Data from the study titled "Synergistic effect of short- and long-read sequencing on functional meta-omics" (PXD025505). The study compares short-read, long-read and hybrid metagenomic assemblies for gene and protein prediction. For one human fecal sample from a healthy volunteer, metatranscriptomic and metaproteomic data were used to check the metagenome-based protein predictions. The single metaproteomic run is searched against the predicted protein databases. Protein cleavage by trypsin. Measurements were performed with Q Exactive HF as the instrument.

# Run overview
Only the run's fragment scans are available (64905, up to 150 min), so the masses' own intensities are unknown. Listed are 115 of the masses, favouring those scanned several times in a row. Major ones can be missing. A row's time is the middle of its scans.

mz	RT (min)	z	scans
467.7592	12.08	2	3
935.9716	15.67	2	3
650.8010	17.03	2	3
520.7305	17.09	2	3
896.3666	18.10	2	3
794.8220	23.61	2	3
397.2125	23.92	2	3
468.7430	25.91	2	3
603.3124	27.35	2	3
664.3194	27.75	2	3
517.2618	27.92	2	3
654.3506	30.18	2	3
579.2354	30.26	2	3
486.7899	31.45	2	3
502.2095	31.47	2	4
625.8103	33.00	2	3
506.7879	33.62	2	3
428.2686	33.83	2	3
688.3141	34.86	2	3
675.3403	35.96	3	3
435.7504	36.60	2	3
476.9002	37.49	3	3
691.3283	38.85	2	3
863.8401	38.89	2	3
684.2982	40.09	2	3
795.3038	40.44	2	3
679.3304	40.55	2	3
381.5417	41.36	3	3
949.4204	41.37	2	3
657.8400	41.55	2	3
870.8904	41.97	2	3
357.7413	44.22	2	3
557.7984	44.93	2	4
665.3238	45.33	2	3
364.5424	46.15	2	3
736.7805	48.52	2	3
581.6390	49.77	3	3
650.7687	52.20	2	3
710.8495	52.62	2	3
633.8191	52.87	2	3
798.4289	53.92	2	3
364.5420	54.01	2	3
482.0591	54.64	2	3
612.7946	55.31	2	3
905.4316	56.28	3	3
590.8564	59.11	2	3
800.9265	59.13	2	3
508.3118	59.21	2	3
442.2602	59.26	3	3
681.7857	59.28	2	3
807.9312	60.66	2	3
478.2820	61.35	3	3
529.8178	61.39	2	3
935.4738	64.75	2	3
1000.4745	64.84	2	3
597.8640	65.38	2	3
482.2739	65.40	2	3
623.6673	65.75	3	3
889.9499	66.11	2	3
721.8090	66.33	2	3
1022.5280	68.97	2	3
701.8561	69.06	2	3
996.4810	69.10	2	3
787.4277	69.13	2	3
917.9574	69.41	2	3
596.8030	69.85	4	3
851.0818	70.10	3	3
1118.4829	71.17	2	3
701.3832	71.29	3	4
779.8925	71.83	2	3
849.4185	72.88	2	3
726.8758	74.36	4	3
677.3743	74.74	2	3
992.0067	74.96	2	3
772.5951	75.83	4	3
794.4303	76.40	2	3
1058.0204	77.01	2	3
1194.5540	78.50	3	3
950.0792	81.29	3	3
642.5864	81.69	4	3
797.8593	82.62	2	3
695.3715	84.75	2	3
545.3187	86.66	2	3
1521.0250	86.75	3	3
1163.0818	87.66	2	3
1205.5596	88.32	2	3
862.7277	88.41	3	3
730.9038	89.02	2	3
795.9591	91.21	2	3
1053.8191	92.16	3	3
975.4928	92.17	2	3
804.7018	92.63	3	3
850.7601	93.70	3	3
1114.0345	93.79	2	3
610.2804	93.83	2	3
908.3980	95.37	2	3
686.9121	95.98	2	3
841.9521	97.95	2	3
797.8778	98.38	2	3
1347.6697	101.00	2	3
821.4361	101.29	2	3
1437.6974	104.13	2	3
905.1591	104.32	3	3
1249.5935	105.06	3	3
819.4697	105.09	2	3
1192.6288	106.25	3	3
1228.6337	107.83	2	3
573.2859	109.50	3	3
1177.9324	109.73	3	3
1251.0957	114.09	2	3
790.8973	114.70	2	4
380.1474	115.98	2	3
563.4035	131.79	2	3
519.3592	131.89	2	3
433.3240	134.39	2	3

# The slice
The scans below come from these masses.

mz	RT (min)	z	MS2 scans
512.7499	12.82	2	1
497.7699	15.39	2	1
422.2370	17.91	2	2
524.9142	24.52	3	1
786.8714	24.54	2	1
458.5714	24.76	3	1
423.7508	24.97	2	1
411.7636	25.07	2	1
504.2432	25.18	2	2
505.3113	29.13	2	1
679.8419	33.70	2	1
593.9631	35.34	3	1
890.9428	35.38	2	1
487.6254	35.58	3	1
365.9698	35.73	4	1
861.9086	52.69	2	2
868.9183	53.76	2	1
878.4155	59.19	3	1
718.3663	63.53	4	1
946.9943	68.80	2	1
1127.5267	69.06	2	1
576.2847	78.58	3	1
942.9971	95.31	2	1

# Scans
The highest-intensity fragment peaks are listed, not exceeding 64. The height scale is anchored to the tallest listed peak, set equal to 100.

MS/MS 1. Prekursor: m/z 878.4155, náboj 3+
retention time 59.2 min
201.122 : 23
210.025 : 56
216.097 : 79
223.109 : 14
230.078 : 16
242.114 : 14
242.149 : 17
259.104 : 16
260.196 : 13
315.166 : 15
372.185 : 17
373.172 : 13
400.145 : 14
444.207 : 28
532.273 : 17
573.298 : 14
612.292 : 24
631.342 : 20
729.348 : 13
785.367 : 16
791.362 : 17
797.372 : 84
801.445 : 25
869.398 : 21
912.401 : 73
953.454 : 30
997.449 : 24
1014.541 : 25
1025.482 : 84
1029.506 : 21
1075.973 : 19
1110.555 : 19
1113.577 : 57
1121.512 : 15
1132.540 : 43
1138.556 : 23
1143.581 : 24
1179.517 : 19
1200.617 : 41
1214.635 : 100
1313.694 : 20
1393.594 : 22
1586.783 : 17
First choice: SQMFSQGNKELDGAIIDGQGASSYK picked at isotope +2 (tentative) or SQMFSQGN(deam)KELDGAIIDGQGASSYK picked at isotope +1 (doubtful) or SQMFSQ(deam)GNKELDGAIIDGQGASSYK picked at isotope +1 (doubtful)
The extra dalton could be deamidation or an isotope peak.
Assigned peaks (top candidate):
201.122 : 23 ?
210.025 : 56 ?
216.097 : 79 b2
223.109 : 14 ?
230.078 : 16 ?
242.114 : 14 ?
242.149 : 17 internal GAI
259.104 : 16 ?
260.196 : 13 ?
315.166 : 15 ?
372.185 : 17 internal NKE
373.172 : 13 ?
400.145 : 14 ?
444.207 : 28 ?
532.273 : 17 ?
573.298 : 14 ?
612.292 : 24 y6
631.342 : 20 ?
729.348 : 13 ?
785.367 : 16 ?
791.362 : 17 ?
797.372 : 84 y8
801.445 : 25 ?
869.398 : 21 ?
912.401 : 73 y9
953.454 : 30 y19-NH3^2+
997.449 : 24 ?
1014.541 : 25 ?
1025.482 : 84 y10
1029.506 : 21 ?
1075.973 : 19 ?
1110.555 : 19 ?
1113.577 : 57 ?
1121.512 : 15 ?
1132.540 : 43 ?
1138.556 : 23 y11
1143.581 : 24 ?
1179.517 : 19 ?
1200.617 : 41 ?
1214.635 : 100 ?
1313.694 : 20 ?
1393.594 : 22 ?
1586.783 : 17 ?

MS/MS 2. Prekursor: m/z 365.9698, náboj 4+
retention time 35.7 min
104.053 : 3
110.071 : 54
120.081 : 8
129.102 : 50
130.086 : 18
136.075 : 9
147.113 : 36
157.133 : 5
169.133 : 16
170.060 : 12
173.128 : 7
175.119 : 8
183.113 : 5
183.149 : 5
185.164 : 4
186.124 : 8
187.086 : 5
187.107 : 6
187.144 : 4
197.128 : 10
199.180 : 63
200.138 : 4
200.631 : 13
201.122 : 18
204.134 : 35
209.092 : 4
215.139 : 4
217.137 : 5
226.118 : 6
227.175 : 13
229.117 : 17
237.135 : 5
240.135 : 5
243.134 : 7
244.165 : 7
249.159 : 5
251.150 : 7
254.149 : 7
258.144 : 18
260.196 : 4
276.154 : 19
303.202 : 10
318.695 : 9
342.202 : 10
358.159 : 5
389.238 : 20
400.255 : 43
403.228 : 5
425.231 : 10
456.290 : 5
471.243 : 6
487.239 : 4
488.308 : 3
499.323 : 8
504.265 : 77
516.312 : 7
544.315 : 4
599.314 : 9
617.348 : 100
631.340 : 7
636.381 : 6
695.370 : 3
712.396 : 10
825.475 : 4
First choice: LDKQNIIHVPVGK (confident)
Assigned peaks:
104.053 : 3 ?
110.071 : 54 imm. H
120.081 : 8 ?
129.102 : 50 y1-H2O
130.086 : 18 y1-NH3
136.075 : 9 ?
147.113 : 36 y1
157.133 : 5 ?
169.133 : 16 ?
170.060 : 12 ?
173.128 : 7 ?
175.119 : 8 ?
183.113 : 5 ?
183.149 : 5 ?
185.164 : 4 ?
186.124 : 8 y2-H2O
187.086 : 5 ?
187.107 : 6 y2-NH3
187.144 : 4 ?
197.128 : 10 ?
199.180 : 63 ?
200.138 : 4 ?
200.631 : 13 y4^2+
201.122 : 18 a2
204.134 : 35 y2
209.092 : 4 ?
215.139 : 4 ?
217.137 : 5 ?
226.118 : 6 ?
227.175 : 13 ?
229.117 : 17 b2
237.135 : 5 ?
240.135 : 5 ?
243.134 : 7 ?
244.165 : 7 ?
249.159 : 5 ?
251.150 : 7 ?
254.149 : 7 internal PVG
258.144 : 18 ?
260.196 : 4 ?
276.154 : 19 ?
303.202 : 10 y3
318.695 : 9 y6^2+
342.202 : 10 ?
358.159 : 5 ?
389.238 : 20 ?
400.255 : 43 y4
403.228 : 5 ?
425.231 : 10 ?
456.290 : 5 ?
471.243 : 6 ?
487.239 : 4 ?
488.308 : 3 ?
499.323 : 8 y5
504.265 : 77 ?
516.312 : 7 ?
544.315 : 4 y10-NH3^2+
599.314 : 9 b5
617.348 : 100 ?
631.340 : 7 ?
636.381 : 6 y6
695.370 : 3 b6-NH3
712.396 : 10 b6
825.475 : 4 b7

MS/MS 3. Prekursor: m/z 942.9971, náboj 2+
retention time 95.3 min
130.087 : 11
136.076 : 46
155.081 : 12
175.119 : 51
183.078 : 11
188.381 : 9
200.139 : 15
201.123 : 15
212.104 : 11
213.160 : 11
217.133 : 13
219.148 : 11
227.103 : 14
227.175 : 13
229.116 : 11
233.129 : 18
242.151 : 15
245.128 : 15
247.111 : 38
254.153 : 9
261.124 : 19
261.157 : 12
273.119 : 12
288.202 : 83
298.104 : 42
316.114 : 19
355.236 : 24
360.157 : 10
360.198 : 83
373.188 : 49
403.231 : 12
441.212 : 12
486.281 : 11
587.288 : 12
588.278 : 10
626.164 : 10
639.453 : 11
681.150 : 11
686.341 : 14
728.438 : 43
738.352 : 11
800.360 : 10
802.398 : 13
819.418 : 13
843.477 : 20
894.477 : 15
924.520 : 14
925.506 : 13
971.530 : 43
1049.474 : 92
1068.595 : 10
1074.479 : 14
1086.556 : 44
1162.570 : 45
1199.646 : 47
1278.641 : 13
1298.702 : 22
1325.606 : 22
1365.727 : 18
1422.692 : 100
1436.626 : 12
First choice: VDPFQVLDQN(deam)GVGQLVR (fairly confident)
Assigned peaks:
130.087 : 11 ?
136.076 : 46 ?
155.081 : 12 ?
175.119 : 51 y1
183.078 : 11 ?
188.381 : 9 ?
200.139 : 15 ?
201.123 : 15 ?
212.104 : 11 ?
213.160 : 11 ?
217.133 : 13 ?
219.148 : 11 ?
227.103 : 14 ?
227.175 : 13 ?
229.116 : 11 ?
233.129 : 18 ?
242.151 : 15 ?
245.128 : 15 ?
247.111 : 38 ?
254.153 : 9 ?
261.124 : 19 ?
261.157 : 12 ?
273.119 : 12 ?
288.202 : 83 ?
298.104 : 42 ?
316.114 : 19 ?
355.236 : 24 ?
360.157 : 10 internal DPF
360.198 : 83 ?
373.188 : 49 internal PFQ
403.231 : 12 ?
441.212 : 12 b4-H2O
486.281 : 11 ?
587.288 : 12 b5
588.278 : 10 ?
626.164 : 10 ?
639.453 : 11 ?
681.150 : 11 ?
686.341 : 14 b6
728.438 : 43 y7
738.352 : 11 ?
800.360 : 10 ?
802.398 : 13 ?
819.418 : 13 ?
843.477 : 20 y8
894.477 : 15 ?
924.520 : 14 ?
925.506 : 13 ?
971.530 : 43 y9
1049.474 : 92 ?
1068.595 : 10 ?
1074.479 : 14 ?
1086.556 : 44 y10
1162.570 : 45 ?
1199.646 : 47 y11
1278.641 : 13 ?
1298.702 : 22 y12
1325.606 : 22 ?
1365.727 : 18 ?
1422.692 : 100 ?
1436.626 : 12 ?

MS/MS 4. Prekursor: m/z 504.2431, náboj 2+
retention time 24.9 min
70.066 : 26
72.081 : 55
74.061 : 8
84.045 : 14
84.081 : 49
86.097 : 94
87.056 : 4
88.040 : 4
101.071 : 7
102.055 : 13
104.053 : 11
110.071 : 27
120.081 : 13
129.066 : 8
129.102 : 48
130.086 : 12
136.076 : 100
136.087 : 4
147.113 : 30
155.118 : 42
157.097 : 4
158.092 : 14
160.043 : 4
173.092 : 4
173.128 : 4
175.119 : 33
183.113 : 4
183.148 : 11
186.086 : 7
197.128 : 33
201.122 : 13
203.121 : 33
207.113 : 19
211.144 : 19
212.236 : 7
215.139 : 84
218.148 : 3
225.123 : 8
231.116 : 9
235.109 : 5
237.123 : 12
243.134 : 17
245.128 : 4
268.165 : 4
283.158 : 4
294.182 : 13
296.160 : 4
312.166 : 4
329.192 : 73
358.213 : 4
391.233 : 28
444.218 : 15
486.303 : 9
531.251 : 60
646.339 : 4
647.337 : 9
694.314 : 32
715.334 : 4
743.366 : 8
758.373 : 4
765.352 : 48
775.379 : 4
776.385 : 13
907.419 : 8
First choice: EIAYSDGPR (confident)
Assigned peaks:
70.066 : 26 imm. P
72.081 : 55 ?
74.061 : 8 ?
84.045 : 14 imm. E-H2O
84.081 : 49 ?
86.097 : 94 imm. L/I
87.056 : 4 ?
88.040 : 4 imm. D
101.071 : 7 ?
102.055 : 13 a1
104.053 : 11 ?
110.071 : 27 ?
120.081 : 13 ?
129.066 : 8 ?
129.102 : 48 ?
130.086 : 12 ?
136.076 : 100 imm. Y
136.087 : 4 ?
147.113 : 30 ?
155.118 : 42 ?
157.097 : 4 ?
158.092 : 14 y1-NH3
160.043 : 4 ?
173.092 : 4 ?
173.128 : 4 ?
175.119 : 33 y1
183.113 : 4 ?
183.148 : 11 ?
186.086 : 7 ?
197.128 : 33 ?
201.122 : 13 ?
203.121 : 33 ?
207.113 : 19 internal AY-CO
211.144 : 19 ?
212.236 : 7 ?
215.139 : 84 a2
218.148 : 3 ?
225.123 : 8 b2-H2O
231.116 : 9 ?
235.109 : 5 internal AY
237.123 : 12 ?
243.134 : 17 b2
245.128 : 4 ?
268.165 : 4 ?
283.158 : 4 ?
294.182 : 13 ?
296.160 : 4 b3-H2O
312.166 : 4 y3-NH3
329.192 : 73 y3
358.213 : 4 ?
391.233 : 28 ?
444.218 : 15 y4
486.303 : 9 ?
531.251 : 60 y5
646.339 : 4 ?
647.337 : 9 ?
694.314 : 32 y6
715.334 : 4 ?
743.366 : 8 ?
758.373 : 4 ?
765.352 : 48 y7
775.379 : 4 ?
776.385 : 13 ?
907.419 : 8 ?

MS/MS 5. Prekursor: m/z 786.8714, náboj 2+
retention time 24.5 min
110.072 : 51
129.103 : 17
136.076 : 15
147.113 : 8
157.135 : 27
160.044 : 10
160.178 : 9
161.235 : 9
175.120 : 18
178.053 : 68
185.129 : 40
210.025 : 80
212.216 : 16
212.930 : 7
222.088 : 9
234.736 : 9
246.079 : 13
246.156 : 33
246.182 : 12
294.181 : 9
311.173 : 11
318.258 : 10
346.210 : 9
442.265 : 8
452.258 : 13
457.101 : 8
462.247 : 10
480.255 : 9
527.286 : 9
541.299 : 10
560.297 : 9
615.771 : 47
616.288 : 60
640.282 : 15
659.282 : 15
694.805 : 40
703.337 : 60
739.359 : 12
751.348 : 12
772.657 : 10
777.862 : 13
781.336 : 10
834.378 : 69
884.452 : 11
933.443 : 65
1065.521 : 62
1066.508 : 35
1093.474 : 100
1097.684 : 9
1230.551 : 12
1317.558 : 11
First choice: AIASHC(cam)VMSGPASER (fairly confident)
Assigned peaks:
110.072 : 51 imm. H
129.103 : 17 ?
136.076 : 15 ?
147.113 : 8 ?
157.135 : 27 a2
160.044 : 10 ?
160.178 : 9 ?
161.235 : 9 ?
175.120 : 18 y1
178.053 : 68 ?
185.129 : 40 b2
210.025 : 80 ?
212.216 : 16 ?
212.930 : 7 ?
222.088 : 9 ?
234.736 : 9 ?
246.079 : 13 ?
246.156 : 33 ?
246.182 : 12 ?
294.181 : 9 ?
311.173 : 11 ?
318.258 : 10 ?
346.210 : 9 ?
442.265 : 8 ?
452.258 : 13 a5
457.101 : 8 ?
462.247 : 10 b5-H2O
480.255 : 9 b5
527.286 : 9 ?
541.299 : 10 ?
560.297 : 9 ?
615.771 : 47 y11^2+
616.288 : 60 ?
640.282 : 15 b6
659.282 : 15 y12^2+
694.805 : 40 y13^2+
703.337 : 60 y7
739.359 : 12 b7
751.348 : 12 y14^2+
772.657 : 10 ?
777.862 : 13 precursor-H2O^2+
781.336 : 10 ?
834.378 : 69 y8
884.452 : 11 ?
933.443 : 65 y9
1065.521 : 62 ?
1066.508 : 35 ?
1093.474 : 100 y10
1097.684 : 9 ?
1230.551 : 12 y11
1317.558 : 11 y12

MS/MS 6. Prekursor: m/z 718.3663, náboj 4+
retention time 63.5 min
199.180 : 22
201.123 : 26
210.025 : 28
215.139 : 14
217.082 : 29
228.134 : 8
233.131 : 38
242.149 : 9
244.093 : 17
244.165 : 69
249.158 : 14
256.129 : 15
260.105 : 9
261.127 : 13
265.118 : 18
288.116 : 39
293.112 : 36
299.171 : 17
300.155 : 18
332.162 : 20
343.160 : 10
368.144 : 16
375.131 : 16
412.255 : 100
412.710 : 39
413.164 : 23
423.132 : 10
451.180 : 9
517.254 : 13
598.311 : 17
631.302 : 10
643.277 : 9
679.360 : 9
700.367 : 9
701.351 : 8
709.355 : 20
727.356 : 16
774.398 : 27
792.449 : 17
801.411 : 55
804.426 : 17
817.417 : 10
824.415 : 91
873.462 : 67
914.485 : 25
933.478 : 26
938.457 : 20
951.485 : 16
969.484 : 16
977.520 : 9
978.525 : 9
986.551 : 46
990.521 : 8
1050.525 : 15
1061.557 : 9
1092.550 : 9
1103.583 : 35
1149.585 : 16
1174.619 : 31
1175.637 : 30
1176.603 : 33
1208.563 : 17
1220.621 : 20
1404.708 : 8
First choice: AIDAGVDAIHKVDVPASWSNPEADPAPK (fairly confident)
Assigned peaks:
199.180 : 22 ?
201.123 : 26 ?
210.025 : 28 ?
215.139 : 14 ?
217.082 : 29 ?
228.134 : 8 internal AGV
233.131 : 38 ?
242.149 : 9 ?
244.093 : 17 internal DAG
244.165 : 69 y2
249.158 : 14 ?
256.129 : 15 internal PAS
260.105 : 9 ?
261.127 : 13 ?
265.118 : 18 ?
288.116 : 39 ?
293.112 : 36 ?
299.171 : 17 ?
300.155 : 18 b3
332.162 : 20 ?
343.160 : 10 internal DAGV
368.144 : 16 ?
375.131 : 16 ?
412.255 : 100 y4
412.710 : 39 y8^2+
413.164 : 23 internal PEAD
423.132 : 10 ?
451.180 : 9 ?
517.254 : 13 ?
598.311 : 17 ?
631.302 : 10 ?
643.277 : 9 internal PASWSN
679.360 : 9 ?
700.367 : 9 ?
701.351 : 8 ?
709.355 : 20 y7-H2O
727.356 : 16 y7
774.398 : 27 ?
792.449 : 17 ?
801.411 : 55 ?
804.426 : 17 ?
817.417 : 10 ?
824.415 : 91 y8
873.462 : 67 ?
914.485 : 25 ?
933.478 : 26 ?
938.457 : 20 y9
951.485 : 16 ?
969.484 : 16 ?
977.520 : 9 ?
978.525 : 9 ?
986.551 : 46 ?
990.521 : 8 ?
1050.525 : 15 ?
1061.557 : 9 ?
1092.550 : 9 ?
1103.583 : 35 ?
1149.585 : 16 ?
1174.619 : 31 ?
1175.637 : 30 ?
1176.603 : 33 ?
1208.563 : 17 ?
1220.621 : 20 ?
1404.708 : 8 ?

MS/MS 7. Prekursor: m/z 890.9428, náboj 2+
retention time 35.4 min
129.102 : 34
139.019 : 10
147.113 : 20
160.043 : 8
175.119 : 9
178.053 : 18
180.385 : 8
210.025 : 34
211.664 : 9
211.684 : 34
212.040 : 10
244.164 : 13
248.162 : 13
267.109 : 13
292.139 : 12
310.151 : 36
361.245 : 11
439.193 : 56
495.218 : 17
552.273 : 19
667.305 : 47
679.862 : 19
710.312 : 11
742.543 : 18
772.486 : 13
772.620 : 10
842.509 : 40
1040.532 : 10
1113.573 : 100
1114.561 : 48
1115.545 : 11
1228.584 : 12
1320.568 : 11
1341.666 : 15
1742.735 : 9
First choice: ATHELDPNGPC(cam)QVITK picked at isotope +1 (confident)
Assigned peaks:
129.102 : 34 y1-H2O
139.019 : 10 ?
147.113 : 20 y1
160.043 : 8 ?
175.119 : 9 ?
178.053 : 18 ?
180.385 : 8 ?
210.025 : 34 ?
211.664 : 9 ?
211.684 : 34 ?
212.040 : 10 ?
244.164 : 13 ?
248.162 : 13 y2
267.109 : 13 internal HE
292.139 : 12 b3-H2O
310.151 : 36 b3
361.245 : 11 y3
439.193 : 56 b4
495.218 : 17 internal HELD
552.273 : 19 b5
667.305 : 47 b6
679.862 : 19 ?
710.312 : 11 b13^2+
742.543 : 18 ?
772.486 : 13 ?
772.620 : 10 ?
842.509 : 40 ?
1040.532 : 10 ?
1113.573 : 100 y10
1114.561 : 48 ?
1115.545 : 11 ?
1228.584 : 12 y11
1320.568 : 11 b12
1341.666 : 15 y12
1742.735 : 9 ?

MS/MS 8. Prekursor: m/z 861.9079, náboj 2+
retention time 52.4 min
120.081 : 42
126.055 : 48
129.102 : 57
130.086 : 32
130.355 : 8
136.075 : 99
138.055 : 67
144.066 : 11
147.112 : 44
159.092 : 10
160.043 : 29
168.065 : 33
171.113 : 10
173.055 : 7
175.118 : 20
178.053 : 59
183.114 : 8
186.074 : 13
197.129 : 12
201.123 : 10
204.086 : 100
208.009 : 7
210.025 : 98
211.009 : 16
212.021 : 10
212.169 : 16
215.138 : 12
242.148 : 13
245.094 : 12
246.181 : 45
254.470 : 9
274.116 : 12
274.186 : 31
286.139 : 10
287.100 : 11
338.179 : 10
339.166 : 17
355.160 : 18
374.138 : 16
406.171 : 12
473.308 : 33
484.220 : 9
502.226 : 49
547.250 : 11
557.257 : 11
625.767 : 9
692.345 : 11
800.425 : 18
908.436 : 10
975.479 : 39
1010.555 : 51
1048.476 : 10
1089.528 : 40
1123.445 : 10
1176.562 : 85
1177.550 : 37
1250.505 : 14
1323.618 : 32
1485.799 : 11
First choice: IGDNFSNDC(cam)NIQVVK (confident)
Assigned peaks:
120.081 : 42 imm. F
126.055 : 48 ?
129.102 : 57 y1-H2O
130.086 : 32 y1-NH3
130.355 : 8 ?
136.075 : 99 ?
138.055 : 67 ?
144.066 : 11 ?
147.112 : 44 y1
159.092 : 10 ?
160.043 : 29 ?
168.065 : 33 ?
171.113 : 10 b2
173.055 : 7 ?
175.118 : 20 ?
178.053 : 59 ?
183.114 : 8 ?
186.074 : 13 ?
197.129 : 12 ?
201.123 : 10 ?
204.086 : 100 ?
208.009 : 7 ?
210.025 : 98 ?
211.009 : 16 ?
212.021 : 10 ?
212.169 : 16 ?
215.138 : 12 ?
242.148 : 13 ?
245.094 : 12 ?
246.181 : 45 y2
254.470 : 9 ?
274.116 : 12 ?
274.186 : 31 ?
286.139 : 10 b3
287.100 : 11 internal GDN
338.179 : 10 ?
339.166 : 17 ?
355.160 : 18 ?
374.138 : 16 ?
406.171 : 12 ?
473.308 : 33 y4
484.220 : 9 ?
502.226 : 49 ?
547.250 : 11 b5
557.257 : 11 ?
625.767 : 9 ?
692.345 : 11 ?
800.425 : 18 ?
908.436 : 10 ?
975.479 : 39 y8
1010.555 : 51 ?
1048.476 : 10 ?
1089.528 : 40 y9
1123.445 : 10 ?
1176.562 : 85 y10
1177.550 : 37 ?
1250.505 : 14 b11
1323.618 : 32 y11
1485.799 : 11 ?

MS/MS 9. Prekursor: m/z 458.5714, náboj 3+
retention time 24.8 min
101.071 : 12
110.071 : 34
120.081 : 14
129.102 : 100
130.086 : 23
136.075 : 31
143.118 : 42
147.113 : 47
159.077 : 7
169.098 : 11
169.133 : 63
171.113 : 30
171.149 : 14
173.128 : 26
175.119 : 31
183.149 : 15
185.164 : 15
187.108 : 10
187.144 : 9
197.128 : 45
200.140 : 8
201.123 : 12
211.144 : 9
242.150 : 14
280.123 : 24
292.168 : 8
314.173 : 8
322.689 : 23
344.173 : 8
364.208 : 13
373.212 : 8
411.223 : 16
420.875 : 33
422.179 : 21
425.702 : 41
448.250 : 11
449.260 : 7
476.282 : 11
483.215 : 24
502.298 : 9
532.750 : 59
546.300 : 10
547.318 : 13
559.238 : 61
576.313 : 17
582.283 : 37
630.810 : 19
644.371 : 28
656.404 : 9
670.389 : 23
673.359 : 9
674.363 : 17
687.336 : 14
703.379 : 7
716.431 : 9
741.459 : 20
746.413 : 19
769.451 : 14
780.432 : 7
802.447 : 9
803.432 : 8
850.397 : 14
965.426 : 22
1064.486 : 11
First choice: LPVVDYKHC(cam)SR (confident)
Assigned peaks:
101.071 : 12 ?
110.071 : 34 imm. H
120.081 : 14 ?
129.102 : 100 ?
130.086 : 23 ?
136.075 : 31 imm. Y
143.118 : 42 ?
147.113 : 47 ?
159.077 : 7 ?
169.098 : 11 ?
169.133 : 63 ?
171.113 : 30 ?
171.149 : 14 ?
173.128 : 26 ?
175.119 : 31 y1
183.149 : 15 a2
185.164 : 15 ?
187.108 : 10 ?
187.144 : 9 ?
197.128 : 45 ?
200.140 : 8 ?
201.123 : 12 ?
211.144 : 9 b2
242.150 : 14 ?
280.123 : 24 y4^2+
292.168 : 8 ?
314.173 : 8 ?
322.689 : 23 ?
344.173 : 8 y5^2+
364.208 : 13 ?
373.212 : 8 ?
411.223 : 16 internal PVVD
420.875 : 33 y10^3+
422.179 : 21 y3
425.702 : 41 y6^2+
448.250 : 11 ?
449.260 : 7 ?
476.282 : 11 ?
483.215 : 24 y7^2+
502.298 : 9 ?
532.750 : 59 y8^2+
546.300 : 10 ?
547.318 : 13 ?
559.238 : 61 y4
576.313 : 17 ?
582.283 : 37 y9^2+
630.810 : 19 y10^2+
644.371 : 28 ?
656.404 : 9 ?
670.389 : 23 ?
673.359 : 9 ?
674.363 : 17 ?
687.336 : 14 y5
703.379 : 7 ?
716.431 : 9 ?
741.459 : 20 ?
746.413 : 19 ?
769.451 : 14 ?
780.432 : 7 ?
802.447 : 9 ?
803.432 : 8 ?
850.397 : 14 y6
965.426 : 22 y7
1064.486 : 11 y8

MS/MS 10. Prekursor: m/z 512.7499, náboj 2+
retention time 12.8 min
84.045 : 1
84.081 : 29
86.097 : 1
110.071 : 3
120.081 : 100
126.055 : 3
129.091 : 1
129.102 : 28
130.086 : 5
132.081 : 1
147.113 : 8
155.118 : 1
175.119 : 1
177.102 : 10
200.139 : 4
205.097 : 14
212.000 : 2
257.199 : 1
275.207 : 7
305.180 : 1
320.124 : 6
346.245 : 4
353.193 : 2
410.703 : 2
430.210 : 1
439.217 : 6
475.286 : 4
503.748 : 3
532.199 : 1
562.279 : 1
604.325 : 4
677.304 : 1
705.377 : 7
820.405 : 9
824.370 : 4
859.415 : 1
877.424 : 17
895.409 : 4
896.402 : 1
First choice: GFDTEAEKK (leaning) or FGDTEAEKK (doubtful)
The order of two neighbouring residues is in doubt.
Assigned peaks (top candidate):
84.045 : 1 imm. E-H2O
84.081 : 29 imm. K-NH3
86.097 : 1 ?
110.071 : 3 ?
120.081 : 100 imm. F
126.055 : 3 ?
129.091 : 1 ?
129.102 : 28 y1-H2O
130.086 : 5 y1-NH3
132.081 : 1 ?
147.113 : 8 y1
155.118 : 1 ?
175.119 : 1 ?
177.102 : 10 a2
200.139 : 4 ?
205.097 : 14 b2
212.000 : 2 ?
257.199 : 1 y2-H2O
275.207 : 7 y2
305.180 : 1 ?
320.124 : 6 b3
346.245 : 4 ?
353.193 : 2 y6^2+
410.703 : 2 y7^2+
430.210 : 1 ?
439.217 : 6 ?
475.286 : 4 y4
503.748 : 3 precursor-H2O^2+
532.199 : 1 b5-H2O
562.279 : 1 ?
604.325 : 4 y5
677.304 : 1 ?
705.377 : 7 y6
820.405 : 9 y7
824.370 : 4 ?
859.415 : 1 ?
877.424 : 17 ?
895.409 : 4 ?
896.402 : 1 ?

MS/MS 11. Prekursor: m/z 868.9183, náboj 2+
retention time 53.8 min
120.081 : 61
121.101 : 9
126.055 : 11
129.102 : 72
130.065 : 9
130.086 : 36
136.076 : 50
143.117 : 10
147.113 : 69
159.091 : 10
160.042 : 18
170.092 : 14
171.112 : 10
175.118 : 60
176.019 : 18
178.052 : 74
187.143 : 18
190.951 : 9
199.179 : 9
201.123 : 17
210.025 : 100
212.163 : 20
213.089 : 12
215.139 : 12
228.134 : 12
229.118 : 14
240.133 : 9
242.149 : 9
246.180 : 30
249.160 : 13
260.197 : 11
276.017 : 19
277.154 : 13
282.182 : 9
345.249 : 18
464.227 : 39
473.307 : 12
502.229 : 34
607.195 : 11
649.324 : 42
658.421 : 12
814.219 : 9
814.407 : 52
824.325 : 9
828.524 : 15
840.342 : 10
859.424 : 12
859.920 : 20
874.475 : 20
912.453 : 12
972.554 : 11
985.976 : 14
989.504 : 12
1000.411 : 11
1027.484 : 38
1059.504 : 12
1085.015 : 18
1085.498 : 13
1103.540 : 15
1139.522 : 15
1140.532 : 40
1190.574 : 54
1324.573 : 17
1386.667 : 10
Relative to scan 8, this peptide measures about 14.02 Da heavier. The peaks in common include scan 8's b2, y1, y2 and y4. Shifted by that mass: scan 8's y8 to 989.504, y9 to 1103.540, y10 to 1190.574.
First choice: IGDNFSNDC(pam)NIQVVK (leaning)
Assigned peaks:
120.081 : 61 imm. F
121.101 : 9 ?
126.055 : 11 ?
129.102 : 72 y1-H2O
130.065 : 9 ?
130.086 : 36 y1-NH3
136.076 : 50 ?
143.117 : 10 a2
147.113 : 69 y1
159.091 : 10 ?
160.042 : 18 ?
170.092 : 14 ?
171.112 : 10 b2
175.118 : 60 ?
176.019 : 18 ?
178.052 : 74 ?
187.143 : 18 ?
190.951 : 9 ?
199.179 : 9 ?
201.123 : 17 ?
210.025 : 100 ?
212.163 : 20 ?
213.089 : 12 ?
215.139 : 12 ?
228.134 : 12 ?
229.118 : 14 ?
240.133 : 9 ?
242.149 : 9 ?
246.180 : 30 y2
249.160 : 13 ?
260.197 : 11 ?
276.017 : 19 ?
277.154 : 13 ?
282.182 : 9 ?
345.249 : 18 y3
464.227 : 39 ?
473.307 : 12 y4
502.229 : 34 ?
607.195 : 11 ?
649.324 : 42 ?
658.421 : 12 ?
814.219 : 9 ?
814.407 : 52 ?
824.325 : 9 ?
828.524 : 15 ?
840.342 : 10 ?
859.424 : 12 ?
859.920 : 20 precursor-H2O^2+
874.475 : 20 y7
912.453 : 12 ?
972.554 : 11 ?
985.976 : 14 ?
989.504 : 12 y8
1000.411 : 11 ?
1027.484 : 38 ?
1059.504 : 12 ?
1085.015 : 18 ?
1085.498 : 13 ?
1103.540 : 15 y9
1139.522 : 15 ?
1140.532 : 40 ?
1190.574 : 54 y10
1324.573 : 17 ?
1386.667 : 10 ?

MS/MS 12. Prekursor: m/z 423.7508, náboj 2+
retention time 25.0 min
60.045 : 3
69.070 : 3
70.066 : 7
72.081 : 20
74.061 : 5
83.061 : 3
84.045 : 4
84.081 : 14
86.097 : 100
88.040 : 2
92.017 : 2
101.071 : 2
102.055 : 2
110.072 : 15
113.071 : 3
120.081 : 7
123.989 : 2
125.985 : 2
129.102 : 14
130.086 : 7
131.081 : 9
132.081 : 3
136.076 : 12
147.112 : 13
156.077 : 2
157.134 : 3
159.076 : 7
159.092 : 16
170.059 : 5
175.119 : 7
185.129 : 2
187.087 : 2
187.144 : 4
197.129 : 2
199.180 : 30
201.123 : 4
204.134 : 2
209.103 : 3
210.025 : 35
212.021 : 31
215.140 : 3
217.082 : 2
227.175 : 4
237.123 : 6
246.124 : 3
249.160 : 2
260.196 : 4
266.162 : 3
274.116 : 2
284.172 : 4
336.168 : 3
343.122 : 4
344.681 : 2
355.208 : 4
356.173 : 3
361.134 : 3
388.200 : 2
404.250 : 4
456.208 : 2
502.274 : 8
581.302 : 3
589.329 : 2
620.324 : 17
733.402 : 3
First choice: IISEGSIK (fairly confident)
Assigned peaks:
60.045 : 3 imm. S
69.070 : 3 ?
70.066 : 7 ?
72.081 : 20 ?
74.061 : 5 ?
83.061 : 3 ?
84.045 : 4 imm. E-H2O
84.081 : 14 imm. K-NH3
86.097 : 100 imm. L/I
88.040 : 2 ?
92.017 : 2 ?
101.071 : 2 ?
102.055 : 2 imm. E
110.072 : 15 ?
113.071 : 3 ?
120.081 : 7 ?
123.989 : 2 ?
125.985 : 2 ?
129.102 : 14 y1-H2O
130.086 : 7 y1-NH3
131.081 : 9 ?
132.081 : 3 ?
136.076 : 12 ?
147.112 : 13 y1
156.077 : 2 ?
157.134 : 3 ?
159.076 : 7 ?
159.092 : 16 ?
170.059 : 5 ?
175.119 : 7 ?
185.129 : 2 ?
187.087 : 2 ?
187.144 : 4 ?
197.129 : 2 ?
199.180 : 30 a2
201.123 : 4 ?
204.134 : 2 ?
209.103 : 3 ?
210.025 : 35 ?
212.021 : 31 ?
215.140 : 3 ?
217.082 : 2 ?
227.175 : 4 b2
237.123 : 6 ?
246.124 : 3 ?
249.160 : 2 ?
260.196 : 4 y2
266.162 : 3 ?
274.116 : 2 ?
284.172 : 4 ?
336.168 : 3 ?
343.122 : 4 ?
344.681 : 2 ?
355.208 : 4 ?
356.173 : 3 ?
361.134 : 3 internal SEGS
388.200 : 2 ?
404.250 : 4 y4
456.208 : 2 ?
502.274 : 8 ?
581.302 : 3 ?
589.329 : 2 ?
620.324 : 17 y6
733.402 : 3 y7

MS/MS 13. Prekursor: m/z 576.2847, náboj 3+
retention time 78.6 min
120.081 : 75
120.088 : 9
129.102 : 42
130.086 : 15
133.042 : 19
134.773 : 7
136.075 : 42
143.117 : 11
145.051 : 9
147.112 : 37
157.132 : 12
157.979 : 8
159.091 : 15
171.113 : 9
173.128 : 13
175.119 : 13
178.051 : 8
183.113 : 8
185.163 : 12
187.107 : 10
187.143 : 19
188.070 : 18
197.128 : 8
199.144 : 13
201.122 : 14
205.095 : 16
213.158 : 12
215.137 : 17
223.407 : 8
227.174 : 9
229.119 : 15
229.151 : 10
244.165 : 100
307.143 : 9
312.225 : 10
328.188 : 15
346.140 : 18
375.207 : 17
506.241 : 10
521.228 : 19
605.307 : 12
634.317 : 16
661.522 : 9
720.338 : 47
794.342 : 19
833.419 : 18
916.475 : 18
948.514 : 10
First choice: no peptide assigned

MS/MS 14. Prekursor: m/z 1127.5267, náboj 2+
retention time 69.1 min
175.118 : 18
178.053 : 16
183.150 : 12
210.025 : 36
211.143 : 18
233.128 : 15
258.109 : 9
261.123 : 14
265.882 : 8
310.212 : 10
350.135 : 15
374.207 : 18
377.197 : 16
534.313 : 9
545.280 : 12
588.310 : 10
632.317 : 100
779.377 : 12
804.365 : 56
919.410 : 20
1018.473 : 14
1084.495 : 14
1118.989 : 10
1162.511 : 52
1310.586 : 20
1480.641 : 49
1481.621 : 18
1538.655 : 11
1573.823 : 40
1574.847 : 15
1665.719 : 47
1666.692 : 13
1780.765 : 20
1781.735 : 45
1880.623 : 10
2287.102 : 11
First choice: YPLVDGQGNFGSVDGDSPAAMR picked at isotope +1 (fairly confident)
Assigned peaks:
175.118 : 18 y1
178.053 : 16 ?
183.150 : 12 internal PL-CO
210.025 : 36 ?
211.143 : 18 internal PL
233.128 : 15 a2
258.109 : 9 ?
261.123 : 14 b2
265.882 : 8 ?
310.212 : 10 internal PLV
350.135 : 15 ?
374.207 : 18 b3
377.197 : 16 y3
534.313 : 9 ?
545.280 : 12 y5
588.310 : 10 b5
632.317 : 100 y6
779.377 : 12 ?
804.365 : 56 y8
919.410 : 20 ?
1018.473 : 14 y10
1084.495 : 14 ?
1118.989 : 10 ?
1162.511 : 52 y12
1310.586 : 20 ?
1480.641 : 49 y15
1481.621 : 18 ?
1538.655 : 11 ?
1573.823 : 40 ?
1574.847 : 15 ?
1665.719 : 47 y17
1666.692 : 13 ?
1780.765 : 20 y18
1781.735 : 45 ?
1880.623 : 10 ?
2287.102 : 11 ?

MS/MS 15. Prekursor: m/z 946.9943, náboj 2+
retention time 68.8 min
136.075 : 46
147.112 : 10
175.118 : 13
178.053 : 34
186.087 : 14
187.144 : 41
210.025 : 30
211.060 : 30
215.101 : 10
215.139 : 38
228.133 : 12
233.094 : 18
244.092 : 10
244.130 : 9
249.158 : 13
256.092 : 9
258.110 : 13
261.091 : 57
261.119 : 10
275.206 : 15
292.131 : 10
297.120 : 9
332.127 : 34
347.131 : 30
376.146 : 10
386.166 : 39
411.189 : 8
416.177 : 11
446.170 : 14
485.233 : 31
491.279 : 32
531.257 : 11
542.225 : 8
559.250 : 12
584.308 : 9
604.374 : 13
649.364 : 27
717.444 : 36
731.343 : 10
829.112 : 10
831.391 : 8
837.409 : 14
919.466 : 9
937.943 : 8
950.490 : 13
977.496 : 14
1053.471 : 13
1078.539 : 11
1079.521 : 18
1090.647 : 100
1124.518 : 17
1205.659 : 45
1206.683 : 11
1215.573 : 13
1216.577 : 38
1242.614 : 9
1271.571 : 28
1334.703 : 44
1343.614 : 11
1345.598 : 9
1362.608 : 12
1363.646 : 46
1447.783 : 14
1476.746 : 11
First choice: MEANLEDPYILITDKK (fairly confident)
Assigned peaks:
136.075 : 46 imm. Y
147.112 : 10 y1
175.118 : 13 ?
178.053 : 34 ?
186.087 : 14 ?
187.144 : 41 ?
210.025 : 30 ?
211.060 : 30 ?
215.101 : 10 ?
215.139 : 38 ?
228.133 : 12 ?
233.094 : 18 a2
244.092 : 10 ?
244.130 : 9 ?
249.158 : 13 ?
256.092 : 9 ?
258.110 : 13 ?
261.091 : 57 b2
261.119 : 10 ?
275.206 : 15 y2
292.131 : 10 ?
297.120 : 9 ?
332.127 : 34 b3
347.131 : 30 ?
376.146 : 10 internal DPY
386.166 : 39 ?
411.189 : 8 ?
416.177 : 11 ?
446.170 : 14 b4
485.233 : 31 ?
491.279 : 32 y4
531.257 : 11 a5
542.225 : 8 b5-NH3
559.250 : 12 b5
584.308 : 9 ?
604.374 : 13 y5
649.364 : 27 ?
717.444 : 36 y6
731.343 : 10 ?
829.112 : 10 ?
831.391 : 8 ?
837.409 : 14 ?
919.466 : 9 ?
937.943 : 8 ?
950.490 : 13 ?
977.496 : 14 ?
1053.471 : 13 ?
1078.539 : 11 ?
1079.521 : 18 ?
1090.647 : 100 y9
1124.518 : 17 ?
1205.659 : 45 y10
1206.683 : 11 ?
1215.573 : 13 ?
1216.577 : 38 ?
1242.614 : 9 ?
1271.571 : 28 b11-H2O
1334.703 : 44 y11
1343.614 : 11 ?
1345.598 : 9 ?
1362.608 : 12 ?
1363.646 : 46 ?
1447.783 : 14 y12
1476.746 : 11 ?

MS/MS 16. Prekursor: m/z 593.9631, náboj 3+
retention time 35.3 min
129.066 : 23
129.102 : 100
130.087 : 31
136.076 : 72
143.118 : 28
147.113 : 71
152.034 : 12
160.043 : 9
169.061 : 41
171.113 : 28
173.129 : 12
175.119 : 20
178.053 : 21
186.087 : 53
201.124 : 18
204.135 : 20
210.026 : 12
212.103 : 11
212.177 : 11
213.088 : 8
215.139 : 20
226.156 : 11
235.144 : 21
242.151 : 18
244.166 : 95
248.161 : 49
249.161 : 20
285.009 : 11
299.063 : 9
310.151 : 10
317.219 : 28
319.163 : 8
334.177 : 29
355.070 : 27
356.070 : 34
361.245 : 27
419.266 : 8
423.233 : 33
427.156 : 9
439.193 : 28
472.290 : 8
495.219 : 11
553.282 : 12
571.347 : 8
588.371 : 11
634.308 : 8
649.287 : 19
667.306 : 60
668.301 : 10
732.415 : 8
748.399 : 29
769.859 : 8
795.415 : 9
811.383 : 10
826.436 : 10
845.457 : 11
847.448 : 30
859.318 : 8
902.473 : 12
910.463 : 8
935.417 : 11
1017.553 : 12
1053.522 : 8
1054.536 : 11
First choice: ATHELDPNGPC(cam)QVITK (confident)
Assigned peaks:
129.066 : 23 ?
129.102 : 100 y1-H2O
130.087 : 31 y1-NH3
136.076 : 72 ?
143.118 : 28 ?
147.113 : 71 y1
152.034 : 12 ?
160.043 : 9 ?
169.061 : 41 ?
171.113 : 28 ?
173.129 : 12 ?
175.119 : 20 ?
178.053 : 21 ?
186.087 : 53 ?
201.124 : 18 ?
204.135 : 20 ?
210.026 : 12 ?
212.103 : 11 ?
212.177 : 11 ?
213.088 : 8 ?
215.139 : 20 ?
226.156 : 11 ?
235.144 : 21 ?
242.151 : 18 ?
244.166 : 95 ?
248.161 : 49 y2
249.161 : 20 ?
285.009 : 11 ?
299.063 : 9 ?
310.151 : 10 b3
317.219 : 28 ?
319.163 : 8 ?
334.177 : 29 ?
355.070 : 27 ?
356.070 : 34 ?
361.245 : 27 y3
419.266 : 8 ?
423.233 : 33 y7^2+
427.156 : 9 ?
439.193 : 28 b4
472.290 : 8 ?
495.219 : 11 internal HELD
553.282 : 12 ?
571.347 : 8 y5-NH3
588.371 : 11 y5
634.308 : 8 ?
649.287 : 19 b6-H2O
667.306 : 60 b6
668.301 : 10 ?
732.415 : 8 ?
748.399 : 29 y6
769.859 : 8 ?
795.415 : 9 ?
811.383 : 10 ?
826.436 : 10 ?
845.457 : 11 y7
847.448 : 30 ?
859.318 : 8 ?
902.473 : 12 y8
910.463 : 8 ?
935.417 : 11 b9
1017.553 : 12 ?
1053.522 : 8 ?
1054.536 : 11 ?

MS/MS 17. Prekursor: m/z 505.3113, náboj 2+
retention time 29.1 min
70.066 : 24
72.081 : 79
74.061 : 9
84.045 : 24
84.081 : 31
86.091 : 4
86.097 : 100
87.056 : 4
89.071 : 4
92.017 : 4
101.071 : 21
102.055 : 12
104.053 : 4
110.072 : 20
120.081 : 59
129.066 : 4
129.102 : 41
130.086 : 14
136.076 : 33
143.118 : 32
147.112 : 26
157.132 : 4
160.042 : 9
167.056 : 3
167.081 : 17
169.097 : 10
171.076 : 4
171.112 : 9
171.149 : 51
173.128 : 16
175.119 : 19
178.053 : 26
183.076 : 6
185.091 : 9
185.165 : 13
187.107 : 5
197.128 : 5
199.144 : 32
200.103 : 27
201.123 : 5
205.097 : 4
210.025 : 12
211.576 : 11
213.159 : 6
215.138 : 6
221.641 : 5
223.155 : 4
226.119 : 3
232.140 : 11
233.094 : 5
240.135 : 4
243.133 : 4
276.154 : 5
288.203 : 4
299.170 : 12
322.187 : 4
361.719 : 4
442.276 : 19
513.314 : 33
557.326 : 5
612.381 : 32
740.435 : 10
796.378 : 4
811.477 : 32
First choice: VVAQVAPAVR (confident)
Assigned peaks:
70.066 : 24 imm. P
72.081 : 79 imm. V
74.061 : 9 ?
84.045 : 24 imm. Q-NH3
84.081 : 31 ?
86.091 : 4 ?
86.097 : 100 ?
87.056 : 4 ?
89.071 : 4 ?
92.017 : 4 ?
101.071 : 21 imm. Q
102.055 : 12 ?
104.053 : 4 ?
110.072 : 20 ?
120.081 : 59 ?
129.066 : 4 ?
129.102 : 41 ?
130.086 : 14 ?
136.076 : 33 ?
143.118 : 32 ?
147.112 : 26 ?
157.132 : 4 ?
160.042 : 9 ?
167.056 : 3 ?
167.081 : 17 ?
169.097 : 10 ?
171.076 : 4 ?
171.112 : 9 ?
171.149 : 51 a2
173.128 : 16 ?
175.119 : 19 y1
178.053 : 26 ?
183.076 : 6 ?
185.091 : 9 ?
185.165 : 13 ?
187.107 : 5 ?
197.128 : 5 ?
199.144 : 32 b2
200.103 : 27 ?
201.123 : 5 ?
205.097 : 4 ?
210.025 : 12 ?
211.576 : 11 ?
213.159 : 6 ?
215.138 : 6 ?
221.641 : 5 ?
223.155 : 4 ?
226.119 : 3 ?
232.140 : 11 ?
233.094 : 5 ?
240.135 : 4 internal APA
243.133 : 4 ?
276.154 : 5 ?
288.203 : 4 ?
299.170 : 12 internal VAQ
322.187 : 4 ?
361.719 : 4 ?
442.276 : 19 y4
513.314 : 33 y5
557.326 : 5 ?
612.381 : 32 y6
740.435 : 10 y7
796.378 : 4 ?
811.477 : 32 y8

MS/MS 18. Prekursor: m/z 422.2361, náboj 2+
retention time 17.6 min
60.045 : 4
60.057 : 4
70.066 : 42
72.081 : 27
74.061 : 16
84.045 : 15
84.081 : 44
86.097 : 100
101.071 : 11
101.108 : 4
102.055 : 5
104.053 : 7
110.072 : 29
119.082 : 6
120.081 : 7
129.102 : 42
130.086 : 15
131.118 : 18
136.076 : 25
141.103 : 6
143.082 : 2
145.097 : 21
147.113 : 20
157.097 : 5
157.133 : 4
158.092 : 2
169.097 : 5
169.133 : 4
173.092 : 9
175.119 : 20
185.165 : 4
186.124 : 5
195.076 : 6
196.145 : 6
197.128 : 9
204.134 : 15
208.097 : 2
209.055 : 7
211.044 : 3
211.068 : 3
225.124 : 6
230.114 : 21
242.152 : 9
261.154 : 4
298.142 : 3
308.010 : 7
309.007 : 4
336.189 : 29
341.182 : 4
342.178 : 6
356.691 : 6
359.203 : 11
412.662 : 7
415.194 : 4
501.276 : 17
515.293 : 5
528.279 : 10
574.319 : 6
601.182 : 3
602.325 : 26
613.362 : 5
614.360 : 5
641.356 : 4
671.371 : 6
First choice: TAPAELGGK (fairly confident)
Assigned peaks:
60.045 : 4 ?
60.057 : 4 ?
70.066 : 42 imm. P
72.081 : 27 ?
74.061 : 16 a1
84.045 : 15 imm. E-H2O
84.081 : 44 imm. K-NH3
86.097 : 100 imm. L/I
101.071 : 11 ?
101.108 : 4 imm. K
102.055 : 5 imm. E
104.053 : 7 ?
110.072 : 29 ?
119.082 : 6 ?
120.081 : 7 ?
129.102 : 42 y1-H2O
130.086 : 15 y1-NH3
131.118 : 18 ?
136.076 : 25 ?
141.103 : 6 ?
143.082 : 2 ?
145.097 : 21 a2
147.113 : 20 y1
157.097 : 5 ?
157.133 : 4 ?
158.092 : 2 ?
169.097 : 5 ?
169.133 : 4 ?
173.092 : 9 b2
175.119 : 20 ?
185.165 : 4 ?
186.124 : 5 y2-H2O
195.076 : 6 ?
196.145 : 6 ?
197.128 : 9 ?
204.134 : 15 y2
208.097 : 2 ?
209.055 : 7 ?
211.044 : 3 ?
211.068 : 3 ?
225.124 : 6 ?
230.114 : 21 ?
242.152 : 9 a3
261.154 : 4 y3
298.142 : 3 internal PAE
308.010 : 7 ?
309.007 : 4 ?
336.189 : 29 y7^2+
341.182 : 4 b4
342.178 : 6 ?
356.691 : 6 ?
359.203 : 11 ?
412.662 : 7 ?
415.194 : 4 ?
501.276 : 17 ?
515.293 : 5 ?
528.279 : 10 ?
574.319 : 6 y6
601.182 : 3 ?
602.325 : 26 ?
613.362 : 5 ?
614.360 : 5 ?
641.356 : 4 ?
671.371 : 6 y7

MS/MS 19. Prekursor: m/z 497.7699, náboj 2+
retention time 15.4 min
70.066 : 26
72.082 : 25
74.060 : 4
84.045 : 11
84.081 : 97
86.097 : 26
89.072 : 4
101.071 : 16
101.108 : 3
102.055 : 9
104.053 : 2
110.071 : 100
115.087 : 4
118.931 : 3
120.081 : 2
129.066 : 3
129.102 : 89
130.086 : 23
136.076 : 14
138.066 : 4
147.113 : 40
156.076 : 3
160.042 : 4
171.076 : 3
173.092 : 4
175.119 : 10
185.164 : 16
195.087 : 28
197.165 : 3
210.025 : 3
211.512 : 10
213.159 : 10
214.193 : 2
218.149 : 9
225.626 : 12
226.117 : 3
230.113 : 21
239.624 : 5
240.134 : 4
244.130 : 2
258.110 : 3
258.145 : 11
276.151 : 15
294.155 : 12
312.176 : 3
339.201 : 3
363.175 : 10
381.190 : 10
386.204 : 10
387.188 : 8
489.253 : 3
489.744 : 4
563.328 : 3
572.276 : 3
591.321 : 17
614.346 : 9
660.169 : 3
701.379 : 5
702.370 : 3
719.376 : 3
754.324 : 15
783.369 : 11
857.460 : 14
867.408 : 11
First choice: HGVSPIQEK (confident)
Assigned peaks:
70.066 : 26 imm. P
72.082 : 25 imm. V
74.060 : 4 ?
84.045 : 11 imm. E-H2O
84.081 : 97 imm. K-NH3
86.097 : 26 imm. L/I
89.072 : 4 ?
101.071 : 16 imm. Q
101.108 : 3 imm. K
102.055 : 9 imm. E
104.053 : 2 ?
110.071 : 100 imm. H
115.087 : 4 ?
118.931 : 3 ?
120.081 : 2 ?
129.066 : 3 ?
129.102 : 89 y1-H2O
130.086 : 23 y1-NH3
136.076 : 14 ?
138.066 : 4 ?
147.113 : 40 y1
156.076 : 3 ?
160.042 : 4 ?
171.076 : 3 ?
173.092 : 4 ?
175.119 : 10 ?
185.164 : 16 ?
195.087 : 28 b2
197.165 : 3 ?
210.025 : 3 ?
211.512 : 10 ?
213.159 : 10 ?
214.193 : 2 ?
218.149 : 9 ?
225.626 : 12 ?
226.117 : 3 ?
230.113 : 21 internal QE-CO
239.624 : 5 b5^2+
240.134 : 4 ?
244.130 : 2 ?
258.110 : 3 internal QE
258.145 : 11 y2-H2O
276.151 : 15 y2
294.155 : 12 b3
312.176 : 3 ?
339.201 : 3 internal PIQ
363.175 : 10 b4-H2O
381.190 : 10 b4
386.204 : 10 y3-H2O
387.188 : 8 y3-NH3
489.253 : 3 precursor-NH3^2+
489.744 : 4 ?
563.328 : 3 a6
572.276 : 3 ?
591.321 : 17 b6
614.346 : 9 y5
660.169 : 3 ?
701.379 : 5 y6
702.370 : 3 b7-NH3
719.376 : 3 b7
754.324 : 15 ?
783.369 : 11 ?
857.460 : 14 y8
867.408 : 11 ?

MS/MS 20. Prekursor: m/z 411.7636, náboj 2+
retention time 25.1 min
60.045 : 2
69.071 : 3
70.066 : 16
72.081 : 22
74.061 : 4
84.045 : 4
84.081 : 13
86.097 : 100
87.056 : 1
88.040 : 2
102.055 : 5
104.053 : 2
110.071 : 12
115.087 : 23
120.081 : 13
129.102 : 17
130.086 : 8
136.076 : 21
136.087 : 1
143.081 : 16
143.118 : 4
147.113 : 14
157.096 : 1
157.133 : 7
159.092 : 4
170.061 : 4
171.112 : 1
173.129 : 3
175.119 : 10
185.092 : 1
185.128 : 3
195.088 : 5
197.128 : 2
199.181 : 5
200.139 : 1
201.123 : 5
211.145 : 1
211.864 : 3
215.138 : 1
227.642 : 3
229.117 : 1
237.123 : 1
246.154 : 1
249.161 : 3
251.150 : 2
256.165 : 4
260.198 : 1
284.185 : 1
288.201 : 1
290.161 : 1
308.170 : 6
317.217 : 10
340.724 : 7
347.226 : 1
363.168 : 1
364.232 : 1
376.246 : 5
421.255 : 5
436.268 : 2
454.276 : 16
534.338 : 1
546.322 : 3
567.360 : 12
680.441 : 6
First choice: AALIHGLK (fairly confident)
Assigned peaks:
60.045 : 2 ?
69.071 : 3 ?
70.066 : 16 ?
72.081 : 22 ?
74.061 : 4 ?
84.045 : 4 ?
84.081 : 13 imm. K-NH3
86.097 : 100 imm. L/I
87.056 : 1 ?
88.040 : 2 ?
102.055 : 5 ?
104.053 : 2 ?
110.071 : 12 imm. H
115.087 : 23 a2
120.081 : 13 ?
129.102 : 17 y1-H2O
130.086 : 8 y1-NH3
136.076 : 21 ?
136.087 : 1 ?
143.081 : 16 b2
143.118 : 4 internal GL-CO
147.113 : 14 y1
157.096 : 1 ?
157.133 : 7 internal AL-CO
159.092 : 4 ?
170.061 : 4 ?
171.112 : 1 internal GL
173.129 : 3 ?
175.119 : 10 ?
185.092 : 1 ?
185.128 : 3 internal AL
195.088 : 5 internal HG
197.128 : 2 ?
199.181 : 5 ?
200.139 : 1 ?
201.123 : 5 ?
211.145 : 1 ?
211.864 : 3 ?
215.138 : 1 ?
227.642 : 3 y4^2+
229.117 : 1 ?
237.123 : 1 ?
246.154 : 1 ?
249.161 : 3 ?
251.150 : 2 internal IH
256.165 : 4 b3
260.198 : 1 y2
284.185 : 1 y5^2+
288.201 : 1 ?
290.161 : 1 ?
308.170 : 6 internal IHG
317.217 : 10 y3
340.724 : 7 y6^2+
347.226 : 1 ?
363.168 : 1 ?
364.232 : 1 internal LIH
376.246 : 5 y7^2+
421.255 : 5 internal LIHG
436.268 : 2 y4-H2O
454.276 : 16 y4
534.338 : 1 ?
546.322 : 3 ?
567.360 : 12 y5
680.441 : 6 y6

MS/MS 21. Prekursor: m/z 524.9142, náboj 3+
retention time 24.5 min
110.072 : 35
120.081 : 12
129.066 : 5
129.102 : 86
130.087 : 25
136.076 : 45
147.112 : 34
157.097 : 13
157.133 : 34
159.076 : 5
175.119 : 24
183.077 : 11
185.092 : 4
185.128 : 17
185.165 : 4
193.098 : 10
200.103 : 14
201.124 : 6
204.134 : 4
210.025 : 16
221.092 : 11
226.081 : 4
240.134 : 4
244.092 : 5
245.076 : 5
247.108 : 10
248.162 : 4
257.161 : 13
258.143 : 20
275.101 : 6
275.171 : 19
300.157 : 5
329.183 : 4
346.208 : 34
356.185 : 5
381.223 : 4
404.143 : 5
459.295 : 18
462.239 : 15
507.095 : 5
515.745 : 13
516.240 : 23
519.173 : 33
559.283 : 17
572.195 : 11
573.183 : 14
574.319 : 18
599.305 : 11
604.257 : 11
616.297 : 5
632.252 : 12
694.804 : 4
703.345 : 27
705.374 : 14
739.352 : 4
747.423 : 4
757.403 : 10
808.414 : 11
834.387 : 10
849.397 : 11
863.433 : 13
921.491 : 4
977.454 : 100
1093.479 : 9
The same neutral mass as scan 5, in a different charge state and at about the same time. Shared peaks include scan 5's b2, b7, y1, y7, y8, y10 and y13^2+.
First choice: AIASHC(cam)VMSGPASER (confident)
Assigned peaks:
110.072 : 35 imm. H
120.081 : 12 ?
129.066 : 5 ?
129.102 : 86 ?
130.087 : 25 ?
136.076 : 45 ?
147.112 : 34 ?
157.097 : 13 ?
157.133 : 34 a2
159.076 : 5 ?
175.119 : 24 y1
183.077 : 11 ?
185.092 : 4 ?
185.128 : 17 b2
185.165 : 4 ?
193.098 : 10 ?
200.103 : 14 ?
201.124 : 6 ?
204.134 : 4 ?
210.025 : 16 ?
221.092 : 11 ?
226.081 : 4 ?
240.134 : 4 ?
244.092 : 5 ?
245.076 : 5 ?
247.108 : 10 ?
248.162 : 4 ?
257.161 : 13 ?
258.143 : 20 ?
275.101 : 6 ?
275.171 : 19 ?
300.157 : 5 ?
329.183 : 4 ?
346.208 : 34 ?
356.185 : 5 ?
381.223 : 4 ?
404.143 : 5 ?
459.295 : 18 ?
462.239 : 15 y4
507.095 : 5 ?
515.745 : 13 ?
516.240 : 23 ?
519.173 : 33 ?
559.283 : 17 y5
572.195 : 11 ?
573.183 : 14 ?
574.319 : 18 ?
599.305 : 11 ?
604.257 : 11 ?
616.297 : 5 y6
632.252 : 12 ?
694.804 : 4 y13^2+
703.345 : 27 y7
705.374 : 14 ?
739.352 : 4 b7
747.423 : 4 ?
757.403 : 10 ?
808.414 : 11 ?
834.387 : 10 y8
849.397 : 11 ?
863.433 : 13 ?
921.491 : 4 ?
977.454 : 100 ?
1093.479 : 9 y10

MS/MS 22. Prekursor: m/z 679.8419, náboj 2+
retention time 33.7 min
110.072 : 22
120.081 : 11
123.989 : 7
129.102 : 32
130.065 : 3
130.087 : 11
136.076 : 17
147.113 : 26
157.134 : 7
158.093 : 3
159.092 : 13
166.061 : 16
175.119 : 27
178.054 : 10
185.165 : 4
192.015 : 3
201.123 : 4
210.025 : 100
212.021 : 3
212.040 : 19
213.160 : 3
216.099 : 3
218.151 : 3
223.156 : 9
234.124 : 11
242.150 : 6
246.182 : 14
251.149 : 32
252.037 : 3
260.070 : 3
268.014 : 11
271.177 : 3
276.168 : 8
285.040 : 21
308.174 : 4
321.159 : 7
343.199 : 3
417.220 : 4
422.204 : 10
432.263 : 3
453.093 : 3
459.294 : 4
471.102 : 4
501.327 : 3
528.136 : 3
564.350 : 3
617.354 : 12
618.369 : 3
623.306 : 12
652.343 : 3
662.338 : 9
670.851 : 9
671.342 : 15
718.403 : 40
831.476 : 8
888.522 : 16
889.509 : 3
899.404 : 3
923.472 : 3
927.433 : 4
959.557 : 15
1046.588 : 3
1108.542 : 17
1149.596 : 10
First choice: LHGQAEAGYWVK (fairly confident)
Assigned peaks:
110.072 : 22 imm. H
120.081 : 11 ?
123.989 : 7 ?
129.102 : 32 y1-H2O
130.065 : 3 ?
130.087 : 11 y1-NH3
136.076 : 17 imm. Y
147.113 : 26 y1
157.134 : 7 ?
158.093 : 3 ?
159.092 : 13 imm. W
166.061 : 16 ?
175.119 : 27 ?
178.054 : 10 ?
185.165 : 4 ?
192.015 : 3 ?
201.123 : 4 ?
210.025 : 100 ?
212.021 : 3 ?
212.040 : 19 ?
213.160 : 3 ?
216.099 : 3 ?
218.151 : 3 ?
223.156 : 9 a2
234.124 : 11 ?
242.150 : 6 ?
246.182 : 14 y2
251.149 : 32 b2
252.037 : 3 ?
260.070 : 3 ?
268.014 : 11 ?
271.177 : 3 ?
276.168 : 8 ?
285.040 : 21 ?
308.174 : 4 b3
321.159 : 7 ?
343.199 : 3 ?
417.220 : 4 ?
422.204 : 10 ?
432.263 : 3 y3
453.093 : 3 ?
459.294 : 4 ?
471.102 : 4 ?
501.327 : 3 ?
528.136 : 3 ?
564.350 : 3 ?
617.354 : 12 ?
618.369 : 3 ?
623.306 : 12 y11^2+
652.343 : 3 y5
662.338 : 9 ?
670.851 : 9 precursor-H2O^2+
671.342 : 15 precursor-NH3^2+
718.403 : 40 ?
831.476 : 8 ?
888.522 : 16 ?
889.509 : 3 ?
899.404 : 3 ?
923.472 : 3 y8
927.433 : 4 b9
959.557 : 15 ?
1046.588 : 3 ?
1108.542 : 17 y10
1149.596 : 10 ?

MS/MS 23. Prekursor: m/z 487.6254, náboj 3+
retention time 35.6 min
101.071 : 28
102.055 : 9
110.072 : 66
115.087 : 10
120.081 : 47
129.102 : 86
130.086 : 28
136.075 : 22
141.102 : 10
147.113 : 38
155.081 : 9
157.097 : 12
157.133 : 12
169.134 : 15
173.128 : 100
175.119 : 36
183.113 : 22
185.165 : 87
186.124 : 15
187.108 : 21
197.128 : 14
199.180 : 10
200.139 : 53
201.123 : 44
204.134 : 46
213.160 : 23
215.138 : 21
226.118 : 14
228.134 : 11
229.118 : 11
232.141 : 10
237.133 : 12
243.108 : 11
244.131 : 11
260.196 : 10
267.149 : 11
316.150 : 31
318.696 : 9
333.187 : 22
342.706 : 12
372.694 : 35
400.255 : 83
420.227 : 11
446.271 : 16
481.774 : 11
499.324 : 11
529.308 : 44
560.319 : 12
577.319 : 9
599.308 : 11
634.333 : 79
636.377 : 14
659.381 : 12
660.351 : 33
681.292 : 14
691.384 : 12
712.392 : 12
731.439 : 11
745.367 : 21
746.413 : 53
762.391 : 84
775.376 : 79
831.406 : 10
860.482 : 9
The same neutral mass as scan 2, at another charge and at about the same time. Shared peaks include that scan's b2, b6, y1, y2, y4, y5, y6 and y6^2+.
First choice: LDKQNIIHVPVGK (confident)
Assigned peaks:
101.071 : 28 imm. Q
102.055 : 9 ?
110.072 : 66 imm. H
115.087 : 10 ?
120.081 : 47 ?
129.102 : 86 y1-H2O
130.086 : 28 y1-NH3
136.075 : 22 ?
141.102 : 10 ?
147.113 : 38 y1
155.081 : 9 ?
157.097 : 12 ?
157.133 : 12 ?
169.134 : 15 ?
173.128 : 100 ?
175.119 : 36 ?
183.113 : 22 ?
185.165 : 87 ?
186.124 : 15 y2-H2O
187.108 : 21 y2-NH3
197.128 : 14 ?
199.180 : 10 ?
200.139 : 53 ?
201.123 : 44 a2
204.134 : 46 y2
213.160 : 23 ?
215.138 : 21 ?
226.118 : 14 ?
228.134 : 11 ?
229.118 : 11 b2
232.141 : 10 ?
237.133 : 12 ?
243.108 : 11 ?
244.131 : 11 ?
260.196 : 10 ?
267.149 : 11 ?
316.150 : 31 ?
318.696 : 9 y6^2+
333.187 : 22 ?
342.706 : 12 ?
372.694 : 35 ?
400.255 : 83 y4
420.227 : 11 ?
446.271 : 16 ?
481.774 : 11 b8^2+
499.324 : 11 y5
529.308 : 44 ?
560.319 : 12 ?
577.319 : 9 ?
599.308 : 11 ?
634.333 : 79 ?
636.377 : 14 y6
659.381 : 12 ?
660.351 : 33 ?
681.292 : 14 ?
691.384 : 12 ?
712.392 : 12 b6
731.439 : 11 ?
745.367 : 21 ?
746.413 : 53 ?
762.391 : 84 ?
775.376 : 79 ?
831.406 : 10 ?
860.482 : 9 ?

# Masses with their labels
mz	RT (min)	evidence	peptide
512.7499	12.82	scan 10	GFDTEAEKK (uncertain)
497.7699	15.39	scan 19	HGVSPIQEK
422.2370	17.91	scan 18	TAPAELGGK
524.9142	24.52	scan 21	AIASHC(cam)VMSGPASER
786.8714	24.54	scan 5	AIASHC(cam)VMSGPASER
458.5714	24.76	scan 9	LPVVDYKHC(cam)SR
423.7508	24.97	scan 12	IISEGSIK
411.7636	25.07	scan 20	AALIHGLK
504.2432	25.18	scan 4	EIAYSDGPR
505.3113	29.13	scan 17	VVAQVAPAVR
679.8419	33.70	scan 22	LHGQAEAGYWVK
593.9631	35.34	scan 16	ATHELDPNGPC(cam)QVITK
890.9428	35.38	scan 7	ATHELDPNGPC(cam)QVITK picked at isotope +1
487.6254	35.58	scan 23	LDKQNIIHVPVGK
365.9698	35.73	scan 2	LDKQNIIHVPVGK
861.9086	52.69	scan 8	IGDNFSNDC(cam)NIQVVK
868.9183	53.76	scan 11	IGDNFSNDC(pam)NIQVVK (uncertain)
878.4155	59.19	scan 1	SQMFSQGNKELDGAIIDGQGASSYK picked at isotope +2 (uncertain)
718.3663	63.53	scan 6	AIDAGVDAIHKVDVPASWSNPEADPAPK
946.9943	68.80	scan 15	MEANLEDPYILITDKK
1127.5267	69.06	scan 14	YPLVDGQGNFGSVDGDSPAAMR picked at isotope +1
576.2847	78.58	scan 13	unlabelled
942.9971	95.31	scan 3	VDPFQVLDQN(deam)GVGQLVR